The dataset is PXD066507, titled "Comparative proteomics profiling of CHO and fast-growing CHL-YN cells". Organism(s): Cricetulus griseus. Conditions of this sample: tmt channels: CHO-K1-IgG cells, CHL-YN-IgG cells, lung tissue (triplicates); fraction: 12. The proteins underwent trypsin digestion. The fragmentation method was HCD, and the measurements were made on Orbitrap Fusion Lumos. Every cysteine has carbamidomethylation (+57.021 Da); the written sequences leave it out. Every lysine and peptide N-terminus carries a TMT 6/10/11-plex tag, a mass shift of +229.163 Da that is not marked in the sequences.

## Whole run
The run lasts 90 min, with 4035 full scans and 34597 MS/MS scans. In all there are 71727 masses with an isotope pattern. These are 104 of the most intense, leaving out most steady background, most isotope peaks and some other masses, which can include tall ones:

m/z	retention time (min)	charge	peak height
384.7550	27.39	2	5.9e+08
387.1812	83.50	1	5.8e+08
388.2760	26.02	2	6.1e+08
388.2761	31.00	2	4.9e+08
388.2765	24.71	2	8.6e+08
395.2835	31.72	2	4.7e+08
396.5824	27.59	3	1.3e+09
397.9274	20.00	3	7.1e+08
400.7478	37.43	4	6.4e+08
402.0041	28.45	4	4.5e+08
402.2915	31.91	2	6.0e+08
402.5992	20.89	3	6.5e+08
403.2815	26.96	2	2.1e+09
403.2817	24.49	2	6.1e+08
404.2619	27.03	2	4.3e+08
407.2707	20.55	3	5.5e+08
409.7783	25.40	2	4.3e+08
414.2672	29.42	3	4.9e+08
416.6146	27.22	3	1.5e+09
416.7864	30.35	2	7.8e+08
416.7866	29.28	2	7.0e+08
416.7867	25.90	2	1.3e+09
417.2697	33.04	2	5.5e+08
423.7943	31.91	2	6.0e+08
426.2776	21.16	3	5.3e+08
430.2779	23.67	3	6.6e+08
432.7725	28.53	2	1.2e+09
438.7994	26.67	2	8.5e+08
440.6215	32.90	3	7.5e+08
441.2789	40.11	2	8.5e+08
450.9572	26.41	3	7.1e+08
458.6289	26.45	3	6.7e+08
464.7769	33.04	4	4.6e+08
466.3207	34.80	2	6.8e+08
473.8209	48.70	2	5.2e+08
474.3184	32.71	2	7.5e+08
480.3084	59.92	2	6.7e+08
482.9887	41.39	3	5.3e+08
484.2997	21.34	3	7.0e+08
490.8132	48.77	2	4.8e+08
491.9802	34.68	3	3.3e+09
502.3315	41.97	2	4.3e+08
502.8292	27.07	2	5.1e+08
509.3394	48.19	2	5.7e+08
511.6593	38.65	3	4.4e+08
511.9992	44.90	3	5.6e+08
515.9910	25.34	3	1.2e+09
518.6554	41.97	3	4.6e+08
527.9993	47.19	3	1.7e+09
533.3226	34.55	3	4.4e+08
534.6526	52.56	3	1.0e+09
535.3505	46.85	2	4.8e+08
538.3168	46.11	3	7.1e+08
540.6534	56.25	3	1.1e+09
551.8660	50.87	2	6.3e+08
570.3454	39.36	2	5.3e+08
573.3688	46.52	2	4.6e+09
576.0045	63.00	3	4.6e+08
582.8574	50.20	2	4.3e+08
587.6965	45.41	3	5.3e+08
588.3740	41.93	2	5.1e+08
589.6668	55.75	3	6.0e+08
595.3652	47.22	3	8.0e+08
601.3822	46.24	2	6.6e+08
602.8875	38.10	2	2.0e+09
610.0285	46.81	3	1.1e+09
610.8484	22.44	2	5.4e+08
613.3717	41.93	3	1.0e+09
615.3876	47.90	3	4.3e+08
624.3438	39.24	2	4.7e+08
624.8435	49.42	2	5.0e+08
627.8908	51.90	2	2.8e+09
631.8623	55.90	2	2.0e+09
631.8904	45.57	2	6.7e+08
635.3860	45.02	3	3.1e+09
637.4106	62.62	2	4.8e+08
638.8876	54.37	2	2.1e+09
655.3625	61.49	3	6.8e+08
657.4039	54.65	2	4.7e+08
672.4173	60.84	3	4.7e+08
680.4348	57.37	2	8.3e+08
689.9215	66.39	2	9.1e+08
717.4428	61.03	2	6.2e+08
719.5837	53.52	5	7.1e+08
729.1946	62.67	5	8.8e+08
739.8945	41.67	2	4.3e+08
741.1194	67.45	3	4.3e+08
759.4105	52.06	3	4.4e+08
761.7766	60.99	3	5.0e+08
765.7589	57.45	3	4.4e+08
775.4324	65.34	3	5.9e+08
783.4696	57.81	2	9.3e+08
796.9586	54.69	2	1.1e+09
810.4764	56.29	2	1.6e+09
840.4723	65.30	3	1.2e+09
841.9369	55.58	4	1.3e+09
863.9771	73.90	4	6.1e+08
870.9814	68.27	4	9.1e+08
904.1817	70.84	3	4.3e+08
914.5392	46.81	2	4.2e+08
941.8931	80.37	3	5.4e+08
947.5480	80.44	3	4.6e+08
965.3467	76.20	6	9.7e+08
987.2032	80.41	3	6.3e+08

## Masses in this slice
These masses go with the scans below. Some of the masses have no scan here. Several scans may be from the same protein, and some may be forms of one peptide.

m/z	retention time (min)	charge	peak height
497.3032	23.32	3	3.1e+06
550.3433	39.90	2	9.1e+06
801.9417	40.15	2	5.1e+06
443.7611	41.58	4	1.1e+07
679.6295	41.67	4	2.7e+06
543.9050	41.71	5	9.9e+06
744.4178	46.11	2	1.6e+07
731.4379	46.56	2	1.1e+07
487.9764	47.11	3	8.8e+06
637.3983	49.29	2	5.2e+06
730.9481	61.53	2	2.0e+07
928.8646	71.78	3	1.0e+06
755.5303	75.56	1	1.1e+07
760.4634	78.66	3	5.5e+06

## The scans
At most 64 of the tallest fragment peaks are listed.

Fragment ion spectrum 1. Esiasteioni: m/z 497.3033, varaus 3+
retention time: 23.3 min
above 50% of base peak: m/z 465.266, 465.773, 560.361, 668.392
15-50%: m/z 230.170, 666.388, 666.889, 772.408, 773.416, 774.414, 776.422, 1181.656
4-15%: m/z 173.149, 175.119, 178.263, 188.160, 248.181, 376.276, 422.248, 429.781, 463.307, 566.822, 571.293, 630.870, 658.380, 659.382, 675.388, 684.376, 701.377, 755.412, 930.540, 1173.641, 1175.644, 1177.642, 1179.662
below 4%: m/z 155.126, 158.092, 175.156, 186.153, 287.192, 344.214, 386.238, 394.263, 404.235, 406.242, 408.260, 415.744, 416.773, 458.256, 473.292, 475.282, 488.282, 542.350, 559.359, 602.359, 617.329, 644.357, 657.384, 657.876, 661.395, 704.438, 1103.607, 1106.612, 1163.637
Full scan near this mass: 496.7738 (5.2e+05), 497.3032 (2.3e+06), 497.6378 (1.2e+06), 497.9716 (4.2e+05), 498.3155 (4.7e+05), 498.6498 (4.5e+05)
Peptide: GGNKDPSK
Match confidence: 99%
Source protein: Cytochrome b5 type B (LOC113836502, A0A8C2LQD7)
Fragment matches: {"whole tag": 230.17, "b1": 287.19, "b2": 344.21, "y1": 376.28, "b4++": 408.26, "b3": 458.26, "y2": 463.31, "b5++": 465.77, "y3-H2O": 542.35, "y3": 560.36, "y7++": 602.36, "internal GNKD": 644.36, "y4": 675.39, "b5": 930.54}

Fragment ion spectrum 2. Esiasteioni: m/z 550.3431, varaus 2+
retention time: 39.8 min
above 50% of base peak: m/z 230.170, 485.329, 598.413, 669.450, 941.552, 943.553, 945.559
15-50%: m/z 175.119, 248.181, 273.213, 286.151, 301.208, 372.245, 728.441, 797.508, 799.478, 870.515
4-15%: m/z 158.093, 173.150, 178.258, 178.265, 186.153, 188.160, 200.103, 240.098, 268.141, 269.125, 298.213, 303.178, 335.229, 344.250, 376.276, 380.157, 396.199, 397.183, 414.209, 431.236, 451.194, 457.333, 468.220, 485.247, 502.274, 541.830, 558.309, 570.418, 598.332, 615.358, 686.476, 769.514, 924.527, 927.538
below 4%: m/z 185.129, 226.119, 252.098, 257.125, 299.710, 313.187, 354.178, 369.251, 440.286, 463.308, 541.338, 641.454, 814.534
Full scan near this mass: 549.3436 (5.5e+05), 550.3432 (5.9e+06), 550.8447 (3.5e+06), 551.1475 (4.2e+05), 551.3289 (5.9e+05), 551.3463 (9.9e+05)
Peptide: AALLAQQR
Match confidence: 99%
Source protein: Zinc phosphodiesterase ELAC protein 2 (Elac2, A0A9J7GFK2)
Fragment matches: {"y1-NH3": 158.09, "y1": 175.12, "internal AL": 185.13, "internal AQ": 200.10, "whole tag": 230.17, "internal QQ": 257.13, "a1": 273.21, "y2-NH3": 286.15, "internal ALL": 298.21, "b1": 301.21, "y2": 303.18, "internal LAQ": 313.19, "a2": 344.25, "internal ALLA": 369.25, "b2": 372.25, "y3-NH3": 414.21, "y3": 431.24, "a3": 457.33, "y4-NH3": 485.25, "b3": 485.33, "y4": 502.27, "precursor-H2O++": 541.34, "precursor-NH3++": 541.83, "a4": 570.42, "y5-NH3": 598.33, "b4": 598.41, "y5": 615.36, "a5": 641.45, "b5": 669.45, "y6": 728.44, "a6": 769.51, "b6": 797.51, "y7": 799.48}

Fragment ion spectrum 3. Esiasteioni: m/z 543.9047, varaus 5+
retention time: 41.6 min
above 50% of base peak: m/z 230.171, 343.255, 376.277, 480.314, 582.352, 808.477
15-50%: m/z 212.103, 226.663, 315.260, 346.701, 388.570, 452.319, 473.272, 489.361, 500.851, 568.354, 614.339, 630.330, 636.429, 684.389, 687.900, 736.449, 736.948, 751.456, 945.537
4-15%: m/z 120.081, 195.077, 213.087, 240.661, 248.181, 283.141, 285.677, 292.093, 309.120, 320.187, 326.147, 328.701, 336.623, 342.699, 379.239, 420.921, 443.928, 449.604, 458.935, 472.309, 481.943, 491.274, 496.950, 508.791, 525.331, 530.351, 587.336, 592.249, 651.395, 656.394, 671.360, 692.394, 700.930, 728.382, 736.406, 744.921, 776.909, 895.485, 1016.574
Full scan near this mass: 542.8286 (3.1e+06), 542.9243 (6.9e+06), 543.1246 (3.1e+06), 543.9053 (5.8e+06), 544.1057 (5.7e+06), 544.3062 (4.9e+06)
Peptide: LHPDKNPNNPNAHGDFLK
Match confidence: 99%
Source protein: DnaJ homolog subfamily C member 10 (H671_6g15452, A0A061HZF8)
Fragment matches: {"imm F": 120.08, "internal NP": 212.10, "internal PD": 213.09, "whole tag": 230.17, "b2++": 240.66, "internal PNA": 283.14, "a1": 315.26, "internal NPN": 326.15, "b1": 343.26, "b4++": 346.70, "y1": 376.28, "b6+++": 388.57, "b7+++": 420.92, "a2": 452.32, "b8+++": 458.94, "internal KN": 472.31, "y6++": 473.27, "b2": 480.31, "y2": 489.36, "b9+++": 496.95, "y7++": 508.79, "b5++": 525.33, "b6++": 582.35, "internal DKN": 587.34, "internal PNAHGD": 592.25, "y9++": 614.34, "y3": 636.43, "y10++": 671.36, "internal PDKN": 684.39, "b8++": 687.90, "b4": 692.39, "y11++": 728.38, "b9-NH3++": 736.41, "b9++": 744.92, "y4": 751.46, "y12++": 776.91, "y5": 808.48, "internal PDKNPN": 895.49, "y6": 945.54, "y7": 1016.57}

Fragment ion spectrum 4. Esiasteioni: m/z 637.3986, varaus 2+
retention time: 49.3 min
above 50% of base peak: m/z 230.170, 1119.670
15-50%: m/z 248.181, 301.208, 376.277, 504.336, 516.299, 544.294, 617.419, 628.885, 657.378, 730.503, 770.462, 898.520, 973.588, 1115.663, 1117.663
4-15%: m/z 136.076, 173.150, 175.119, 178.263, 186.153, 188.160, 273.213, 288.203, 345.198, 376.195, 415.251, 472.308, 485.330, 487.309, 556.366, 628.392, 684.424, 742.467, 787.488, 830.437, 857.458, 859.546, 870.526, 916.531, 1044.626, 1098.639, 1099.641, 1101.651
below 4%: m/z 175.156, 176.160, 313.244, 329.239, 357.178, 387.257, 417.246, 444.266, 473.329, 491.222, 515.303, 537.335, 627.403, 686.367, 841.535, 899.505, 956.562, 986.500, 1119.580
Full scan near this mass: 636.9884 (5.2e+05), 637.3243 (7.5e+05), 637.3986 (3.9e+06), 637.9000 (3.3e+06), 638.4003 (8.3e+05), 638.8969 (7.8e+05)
Peptide: ANELLQK
Match confidence: 99%
Source protein: Uracil-DNA glycosylase (Ung, A0A8C2MB99)
Fragment matches: {"whole tag": 230.17, "a1": 273.21, "b1": 301.21, "internal NEL": 357.18, "y1": 376.28, "a2": 387.26, "b2": 415.25, "y2-NH3": 487.31, "y2": 504.34, "a3": 516.30, "b3": 544.29, "y3": 617.42, "precursor-H2O++": 628.39, "precursor-NH3++": 628.89, "b4": 657.38, "y4": 730.50, "a5": 742.47, "b5": 770.46, "y5-H2O": 841.54, "y5": 859.55, "a6": 870.53, "b6": 898.52, "y6-NH3": 956.56, "y6": 973.59}

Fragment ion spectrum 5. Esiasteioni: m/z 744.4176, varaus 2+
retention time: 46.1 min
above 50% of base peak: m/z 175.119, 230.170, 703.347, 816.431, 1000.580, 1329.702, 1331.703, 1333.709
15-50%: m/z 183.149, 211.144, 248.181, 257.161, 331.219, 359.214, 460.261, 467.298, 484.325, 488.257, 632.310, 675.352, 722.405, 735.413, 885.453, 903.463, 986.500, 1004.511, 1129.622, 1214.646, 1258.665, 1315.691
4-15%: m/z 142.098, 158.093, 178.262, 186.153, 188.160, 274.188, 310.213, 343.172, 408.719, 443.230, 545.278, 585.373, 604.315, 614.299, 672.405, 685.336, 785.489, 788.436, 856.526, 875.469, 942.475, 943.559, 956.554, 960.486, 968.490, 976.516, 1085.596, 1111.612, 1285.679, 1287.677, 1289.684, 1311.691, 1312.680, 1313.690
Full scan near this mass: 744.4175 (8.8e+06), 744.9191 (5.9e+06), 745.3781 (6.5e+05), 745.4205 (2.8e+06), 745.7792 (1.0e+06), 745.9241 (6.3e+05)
Peptide: EEGSALSTPIVR
Match confidence: 99%
Source protein: Zinc phosphodiesterase ELAC protein 2 (Elac2, A0A9J7GFK2)
Fragment matches: {"y1-NH3": 158.09, "y1": 175.12, "internal PI-CO": 183.15, "internal PI": 211.14, "whole tag": 230.17, "y2-NH3": 257.16, "y2": 274.19, "internal PIV": 310.21, "a1": 331.22, "b1": 359.21, "a2": 460.26, "y4-NH3": 467.30, "y4": 484.33, "b2": 488.26, "b3": 545.28, "y5": 585.37, "a4": 604.32, "b4-H2O": 614.30, "b4": 632.31, "y6": 672.41, "a5": 675.35, "b5-H2O": 685.34, "b5": 703.35, "precursor-H2O++": 735.41, "y7": 785.49, "a6": 788.44, "b6": 816.43, "y8": 856.53, "a7": 875.47, "b7-H2O": 885.45, "b7": 903.46, "y9": 943.56, "a8": 976.52, "b8-H2O": 986.50, "y10": 1000.58, "b8": 1004.51, "y11-H2O": 1111.61, "y11": 1129.62, "b10": 1214.65}

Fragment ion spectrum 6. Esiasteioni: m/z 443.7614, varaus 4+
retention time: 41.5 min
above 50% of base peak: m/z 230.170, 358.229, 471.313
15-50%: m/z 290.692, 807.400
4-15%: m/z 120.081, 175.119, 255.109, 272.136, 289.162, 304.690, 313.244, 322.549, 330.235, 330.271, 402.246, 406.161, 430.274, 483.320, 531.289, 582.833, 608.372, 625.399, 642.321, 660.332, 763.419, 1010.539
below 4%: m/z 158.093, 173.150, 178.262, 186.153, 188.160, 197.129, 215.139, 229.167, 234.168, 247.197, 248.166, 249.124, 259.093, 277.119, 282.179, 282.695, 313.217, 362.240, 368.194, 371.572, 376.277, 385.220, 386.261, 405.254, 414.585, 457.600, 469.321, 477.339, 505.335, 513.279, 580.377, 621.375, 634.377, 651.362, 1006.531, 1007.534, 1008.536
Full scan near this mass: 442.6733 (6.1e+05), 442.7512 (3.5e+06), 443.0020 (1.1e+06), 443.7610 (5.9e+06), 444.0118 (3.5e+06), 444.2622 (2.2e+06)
Peptide: QIHKFEELNR
Match confidence: 99%
Source protein: a variant or close relative of Eukaryotic translation initiation factor 3 subunit L (EIF3L, G3I505)
Fragment matches: {"imm F": 120.08, "y1-NH3": 158.09, "y1": 175.12, "whole tag": 230.17, "internal FE-CO": 249.12, "internal EE": 259.09, "y2-NH3": 272.14, "internal FE": 277.12, "y2": 289.16, "b3++": 304.69, "b4+++": 322.55, "a1": 330.24, "b1": 358.23, "b5+++": 371.57, "y3-NH3": 385.22, "y3": 402.25, "internal FEE": 406.16, "b6+++": 414.59, "b7+++": 457.60, "b2": 471.31, "internal KF-CO": 477.34, "b4++": 483.32, "internal KF": 505.34, "y4-H2O": 513.28, "y4": 531.29, "a3": 580.38, "y7++": 582.83, "b3": 608.37, "b6++": 621.38, "internal KFE": 634.38, "y5-H2O": 642.32, "y8++": 651.36, "y5": 660.33, "internal KFEE": 763.42, "y6": 807.40}

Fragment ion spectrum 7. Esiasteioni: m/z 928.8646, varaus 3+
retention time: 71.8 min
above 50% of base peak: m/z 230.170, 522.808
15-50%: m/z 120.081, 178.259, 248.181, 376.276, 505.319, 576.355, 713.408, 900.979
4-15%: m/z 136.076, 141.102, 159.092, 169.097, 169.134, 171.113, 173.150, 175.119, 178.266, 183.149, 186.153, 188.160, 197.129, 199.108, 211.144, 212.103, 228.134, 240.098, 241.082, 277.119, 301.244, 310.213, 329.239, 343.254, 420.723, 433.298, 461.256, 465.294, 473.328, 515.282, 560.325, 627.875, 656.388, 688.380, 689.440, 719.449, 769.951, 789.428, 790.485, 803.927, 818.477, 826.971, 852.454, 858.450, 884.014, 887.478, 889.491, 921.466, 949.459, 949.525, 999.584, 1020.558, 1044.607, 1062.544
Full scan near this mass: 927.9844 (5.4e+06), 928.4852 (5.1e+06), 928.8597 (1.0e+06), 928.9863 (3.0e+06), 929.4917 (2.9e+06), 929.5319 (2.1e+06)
Peptide: no peptide assigned
A peptide near this m/z would explain some peaks: LNKDDPIGNINLAMEIAEK/3 at m/z 929.20, with y1 376.28, y2 505.32, y3 576.36, y4 689.44, y5 818.48, y6 949.53, y7 1020.56, b5 1044.61

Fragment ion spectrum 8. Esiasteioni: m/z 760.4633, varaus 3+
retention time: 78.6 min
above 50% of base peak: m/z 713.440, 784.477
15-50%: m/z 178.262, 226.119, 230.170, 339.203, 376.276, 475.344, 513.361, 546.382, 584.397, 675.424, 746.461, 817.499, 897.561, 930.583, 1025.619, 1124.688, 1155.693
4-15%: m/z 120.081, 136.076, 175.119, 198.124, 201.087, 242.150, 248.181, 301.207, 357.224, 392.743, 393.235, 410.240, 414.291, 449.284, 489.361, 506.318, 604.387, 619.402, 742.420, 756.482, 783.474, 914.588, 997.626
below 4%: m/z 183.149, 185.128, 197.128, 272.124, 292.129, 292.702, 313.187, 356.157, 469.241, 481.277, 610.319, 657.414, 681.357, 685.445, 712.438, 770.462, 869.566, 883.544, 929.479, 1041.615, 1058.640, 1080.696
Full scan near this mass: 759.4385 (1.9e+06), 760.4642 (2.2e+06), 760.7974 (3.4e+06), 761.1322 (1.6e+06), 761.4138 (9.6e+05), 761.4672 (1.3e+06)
Peptide: ALVAEALQVPQLAAEAVK
Match confidence: 99%
Source protein: H/ACA ribonucleoprotein complex subunit DKC1 (H671_xg20198, A0A061HVP3)
Fragment matches: {"internal AL": 185.13, "internal VP": 197.13, "internal PQ-CO": 198.12, "internal AE": 201.09, "internal PQ": 226.12, "whole tag": 230.17, "internal LQ": 242.15, "internal AEA": 272.12, "b1": 301.21, "internal ALQ": 313.19, "internal PQL": 339.20, "y1": 376.28, "internal PQLA": 410.24, "b2": 414.29, "y2": 475.34, "internal PQLAA": 481.28, "b3": 513.36, "y3": 546.38, "b4": 584.40, "internal PQLAAE": 610.32, "y4-H2O": 657.41, "y4": 675.42, "a5": 685.45, "b5": 713.44, "y5": 746.46, "a6": 756.48, "b6": 784.48, "y6": 817.50, "a7": 869.57, "b7": 897.56, "y7": 930.58, "a8": 997.63, "b8": 1025.62, "y8-NH3": 1041.62, "y8": 1058.64, "b9": 1124.69, "y9": 1155.69}

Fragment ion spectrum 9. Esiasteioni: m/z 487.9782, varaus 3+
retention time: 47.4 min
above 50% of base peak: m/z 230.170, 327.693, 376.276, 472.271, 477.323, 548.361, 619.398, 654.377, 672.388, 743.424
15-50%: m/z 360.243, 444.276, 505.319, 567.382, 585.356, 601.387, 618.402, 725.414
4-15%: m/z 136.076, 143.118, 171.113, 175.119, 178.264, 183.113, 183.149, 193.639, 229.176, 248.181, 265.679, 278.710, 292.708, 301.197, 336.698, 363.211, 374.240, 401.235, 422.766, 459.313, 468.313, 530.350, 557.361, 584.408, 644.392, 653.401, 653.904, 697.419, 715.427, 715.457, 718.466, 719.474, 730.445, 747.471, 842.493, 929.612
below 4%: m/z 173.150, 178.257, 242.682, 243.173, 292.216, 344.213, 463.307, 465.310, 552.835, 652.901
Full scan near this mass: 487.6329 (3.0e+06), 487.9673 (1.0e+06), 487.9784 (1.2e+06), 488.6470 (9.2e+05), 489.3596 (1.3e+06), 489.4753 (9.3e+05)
Peptide: RVVYPLEK
Match confidence: 99%
Source protein: H/ACA ribonucleoprotein complex subunit DKC1 (H671_xg20198, A0A061HVP3)
Fragment matches: {"imm Y": 136.08, "b1++": 193.64, "whole tag": 230.17, "b2++": 243.17, "b3++": 292.71, "b4++": 374.24, "y1": 376.28, "b5++": 422.77, "b2-NH3": 468.31, "y2": 505.32, "b3-NH3": 567.38, "b3": 584.41, "y3": 618.40, "y4": 715.46, "a4": 719.47, "b4-NH3": 730.45, "b4": 747.47}
Probably mixed in: GGGALSAVAATK/3 at m/z 487.63, with b2 344.21, b3 401.24, b4 472.27, y2 477.32, y3 548.36, b5 585.36, y4 619.40, b6 672.39, y5 718.47, b7 743.42, b8 842.49

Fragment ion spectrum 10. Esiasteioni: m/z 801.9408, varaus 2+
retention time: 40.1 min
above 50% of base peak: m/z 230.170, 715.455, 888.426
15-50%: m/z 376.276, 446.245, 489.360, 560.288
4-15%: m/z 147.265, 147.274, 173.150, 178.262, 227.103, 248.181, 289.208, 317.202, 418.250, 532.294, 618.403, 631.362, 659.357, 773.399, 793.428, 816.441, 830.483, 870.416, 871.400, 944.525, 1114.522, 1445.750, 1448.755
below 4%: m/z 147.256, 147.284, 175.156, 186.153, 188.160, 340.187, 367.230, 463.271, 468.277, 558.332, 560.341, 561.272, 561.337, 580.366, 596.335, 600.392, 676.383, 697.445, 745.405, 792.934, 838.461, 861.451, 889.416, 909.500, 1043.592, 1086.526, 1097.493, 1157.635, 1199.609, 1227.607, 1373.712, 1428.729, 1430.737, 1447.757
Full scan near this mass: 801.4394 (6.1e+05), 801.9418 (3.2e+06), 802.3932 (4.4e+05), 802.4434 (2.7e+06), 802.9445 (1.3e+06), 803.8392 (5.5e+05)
Peptide: SENVNDPELK
Match confidence: 99%
Source protein: DnaJ homolog subfamily C member 10 (H671_6g15452, A0A061HZF8)
Fragment matches: {"internal PE": 227.10, "whole tag": 230.17, "a1": 289.21, "b1": 317.20, "internal PEL": 340.19, "y1": 376.28, "a2": 418.25, "b2": 446.25, "y2": 489.36, "a3": 532.29, "b3": 560.29, "y3-H2O": 600.39, "y3": 618.40, "a4": 631.36, "b4": 659.36, "y4-H2O": 697.45, "y4": 715.46, "a5": 745.41, "b5": 773.40, "precursor-H2O++": 792.93, "precursor-NH3++": 793.43, "y5": 830.48, "b6-H2O": 870.42, "b6-NH3": 871.40, "b6": 888.43, "y6": 944.53, "y7": 1043.59, "a8": 1086.53, "b8-NH3": 1097.49, "b8": 1114.52, "y8": 1157.64, "a9": 1199.61, "b9": 1227.61}

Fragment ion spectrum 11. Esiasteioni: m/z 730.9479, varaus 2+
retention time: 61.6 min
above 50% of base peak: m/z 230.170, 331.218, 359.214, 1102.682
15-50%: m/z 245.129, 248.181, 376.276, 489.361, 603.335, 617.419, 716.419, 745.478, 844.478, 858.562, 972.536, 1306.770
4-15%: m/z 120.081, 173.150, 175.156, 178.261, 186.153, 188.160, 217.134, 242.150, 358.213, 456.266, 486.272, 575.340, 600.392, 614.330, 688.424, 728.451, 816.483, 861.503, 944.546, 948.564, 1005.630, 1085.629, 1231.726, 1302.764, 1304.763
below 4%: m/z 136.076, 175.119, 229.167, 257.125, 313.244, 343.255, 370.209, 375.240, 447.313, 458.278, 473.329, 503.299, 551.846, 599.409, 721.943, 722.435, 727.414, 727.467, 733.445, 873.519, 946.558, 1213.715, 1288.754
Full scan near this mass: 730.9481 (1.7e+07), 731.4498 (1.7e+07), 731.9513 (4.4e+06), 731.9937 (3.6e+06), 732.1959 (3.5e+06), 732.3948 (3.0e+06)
Peptide: EPFLQQLK
Match confidence: 99%
Source protein: Eukaryotic translation initiation factor 3 subunit L (EIF3L, G3I505)
Fragment matches: {"imm F": 120.08, "internal PF-CO": 217.13, "whole tag": 230.17, "internal LQ": 242.15, "internal PF": 245.13, "internal QQ": 257.13, "a1": 331.22, "internal PFL": 358.21, "b1": 359.21, "internal LQQ": 370.21, "y1": 376.28, "b2": 456.27, "internal PFLQ": 486.27, "y2": 489.36, "y7++": 551.85, "a3": 575.34, "y3-H2O": 599.41, "y3-NH3": 600.39, "b3": 603.34, "internal PFLQQ": 614.33, "y3": 617.42, "a4": 688.42, "b4": 716.42, "precursor-H2O++": 721.94, "precursor-NH3++": 722.44, "internal PFLQQL": 727.41, "y4-H2O": 727.47, "y4-NH3": 728.45, "y4": 745.48, "a5": 816.48, "b5": 844.48, "y5": 858.56, "a6": 944.55, "b6": 972.54, "y6": 1005.63, "b7": 1085.63, "y7": 1102.68}

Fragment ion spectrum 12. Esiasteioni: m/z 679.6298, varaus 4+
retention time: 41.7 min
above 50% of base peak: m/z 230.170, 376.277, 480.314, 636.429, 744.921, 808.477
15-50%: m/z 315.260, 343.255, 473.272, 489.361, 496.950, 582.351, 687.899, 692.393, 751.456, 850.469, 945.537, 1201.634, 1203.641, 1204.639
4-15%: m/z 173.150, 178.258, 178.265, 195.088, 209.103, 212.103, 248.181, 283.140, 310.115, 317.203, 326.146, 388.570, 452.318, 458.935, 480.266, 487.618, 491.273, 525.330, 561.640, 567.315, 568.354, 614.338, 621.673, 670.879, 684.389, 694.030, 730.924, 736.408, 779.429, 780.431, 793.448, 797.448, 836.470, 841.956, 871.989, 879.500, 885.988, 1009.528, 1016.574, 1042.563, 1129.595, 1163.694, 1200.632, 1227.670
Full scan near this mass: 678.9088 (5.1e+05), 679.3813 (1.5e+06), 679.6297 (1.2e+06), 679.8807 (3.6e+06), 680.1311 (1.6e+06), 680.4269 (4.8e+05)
Same neutral mass as scan 3, at another charge and at about the same time. Recurring here: scan 3's y2, y3, y4, y5, y6, y6++, y7 and y9++.
Peptide: LHPDKNPNNPNAHGDFLK
Match confidence: 99%
Source protein: DnaJ homolog subfamily C member 10 (H671_6g15452, A0A061HZF8)
Fragment matches: {"internal HG": 195.09, "internal AH": 209.10, "internal NP": 212.10, "whole tag": 230.17, "internal PNA": 283.14, "internal HGD": 310.12, "a1": 315.26, "internal NPN": 326.15, "b1": 343.26, "y1": 376.28, "b6+++": 388.57, "a2": 452.32, "b8+++": 458.94, "y6++": 473.27, "b2": 480.31, "y2": 489.36, "b9+++": 496.95, "b5++": 525.33, "b11+++": 567.32, "b6++": 582.35, "y9++": 614.34, "y3": 636.43, "internal PDKN": 684.39, "b8++": 687.90, "b4": 692.39, "b15+++": 694.03, "b9-NH3++": 736.41, "b9++": 744.92, "y4": 751.46, "b10++": 793.45, "y5": 808.48, "b11-NH3++": 841.96, "b11++": 850.47, "b12++": 885.99, "y6": 945.54, "y7": 1016.57, "b6": 1163.69, "y9": 1227.67}

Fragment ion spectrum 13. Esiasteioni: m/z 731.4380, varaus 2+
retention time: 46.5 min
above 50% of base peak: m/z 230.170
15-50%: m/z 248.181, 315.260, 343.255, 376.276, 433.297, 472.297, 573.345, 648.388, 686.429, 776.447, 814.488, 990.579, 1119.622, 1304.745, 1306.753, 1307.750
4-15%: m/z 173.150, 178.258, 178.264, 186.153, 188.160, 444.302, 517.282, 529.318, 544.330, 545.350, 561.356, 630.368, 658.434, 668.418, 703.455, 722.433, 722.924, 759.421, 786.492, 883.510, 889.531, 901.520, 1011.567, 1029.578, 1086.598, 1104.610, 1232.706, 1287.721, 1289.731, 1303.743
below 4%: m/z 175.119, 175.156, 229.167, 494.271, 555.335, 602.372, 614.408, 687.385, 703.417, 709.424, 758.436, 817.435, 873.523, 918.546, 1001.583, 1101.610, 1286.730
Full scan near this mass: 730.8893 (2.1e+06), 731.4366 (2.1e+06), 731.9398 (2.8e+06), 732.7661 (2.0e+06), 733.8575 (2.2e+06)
Peptide: LETLQSQGK
Match confidence: 99%
Source protein: DnaJ homolog subfamily C member 10 (H671_6g15452, A0A061HZF8)
Fragment matches: {"whole tag": 230.17, "a1": 315.26, "b1": 343.26, "y1": 376.28, "y2": 433.30, "a2": 444.30, "b2": 472.30, "y3-NH3": 544.33, "a3": 545.35, "b3-H2O": 555.34, "y3": 561.36, "b3": 573.35, "y4": 648.39, "a4": 658.43, "b4-H2O": 668.42, "b4": 686.43, "precursor-H2O++": 722.43, "precursor-NH3++": 722.92, "y5-H2O": 758.44, "y5-NH3": 759.42, "y5": 776.45, "a5": 786.49, "b5": 814.49, "a6": 873.52, "b6-H2O": 883.51, "y6": 889.53, "b6": 901.52, "y7": 990.58, "a7": 1001.58, "b7-H2O": 1011.57, "b7": 1029.58, "b8": 1086.60, "y8-H2O": 1101.61, "y8": 1119.62}

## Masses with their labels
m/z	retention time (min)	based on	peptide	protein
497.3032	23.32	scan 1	GGNKDPSK	Cytochrome b5 type B (A0A8C2LQD7)
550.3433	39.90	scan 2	AALLAQQR	Elac2
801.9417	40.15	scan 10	SENVNDPELK	DnaJ homolog subfamily C member 10 (A0A061HZF8)
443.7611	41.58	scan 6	QIHKFEELNR	a variant or close relative of EIF3L
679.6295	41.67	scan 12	LHPDKNPNNPNAHGDFLK	DnaJ homolog subfamily C member 10 (A0A061HZF8)
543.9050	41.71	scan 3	LHPDKNPNNPNAHGDFLK	DnaJ homolog subfamily C member 10 (A0A061HZF8)
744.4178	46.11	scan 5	EEGSALSTPIVR	Elac2
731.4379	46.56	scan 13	LETLQSQGK	DnaJ homolog subfamily C member 10 (A0A061HZF8)
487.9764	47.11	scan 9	RVVYPLEK	H/ACA ribonucleoprotein complex subunit DKC1 (A0A061HVP3)
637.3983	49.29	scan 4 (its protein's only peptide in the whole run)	ANELLQK	Ung (rests on one peptide)
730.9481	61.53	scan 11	EPFLQQLK	EIF3L
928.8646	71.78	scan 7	unknown	-
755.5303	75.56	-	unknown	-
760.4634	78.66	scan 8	ALVAEALQVPQLAAEAVK	H/ACA ribonucleoprotein complex subunit DKC1 (A0A061HVP3)

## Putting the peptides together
- Scans 2 and 5: 2 peptides of Zinc phosphodiesterase ELAC protein 2 (Elac2, A0A9J7GFK2). These scans cover residues 410-421 and 795-802 of its 854 residues.
- Scans 3, 10, 12 and 13: 3 peptides of DnaJ homolog subfamily C member 10 (H671_6g15452, A0A061HZF8). These scans cover residues 62-79, 376-385 and 779-787 of its 838 residues.
- Scans 6 and 11: 2 peptides of Eukaryotic translation initiation factor 3 subunit L (EIF3L, G3I505) or of its close relatives.
- Scans 8 and 9: 2 peptides of H/ACA ribonucleoprotein complex subunit DKC1 (H671_xg20198, A0A061HVP3). These scans cover residues 294-301 and 436-453 of its 523 residues.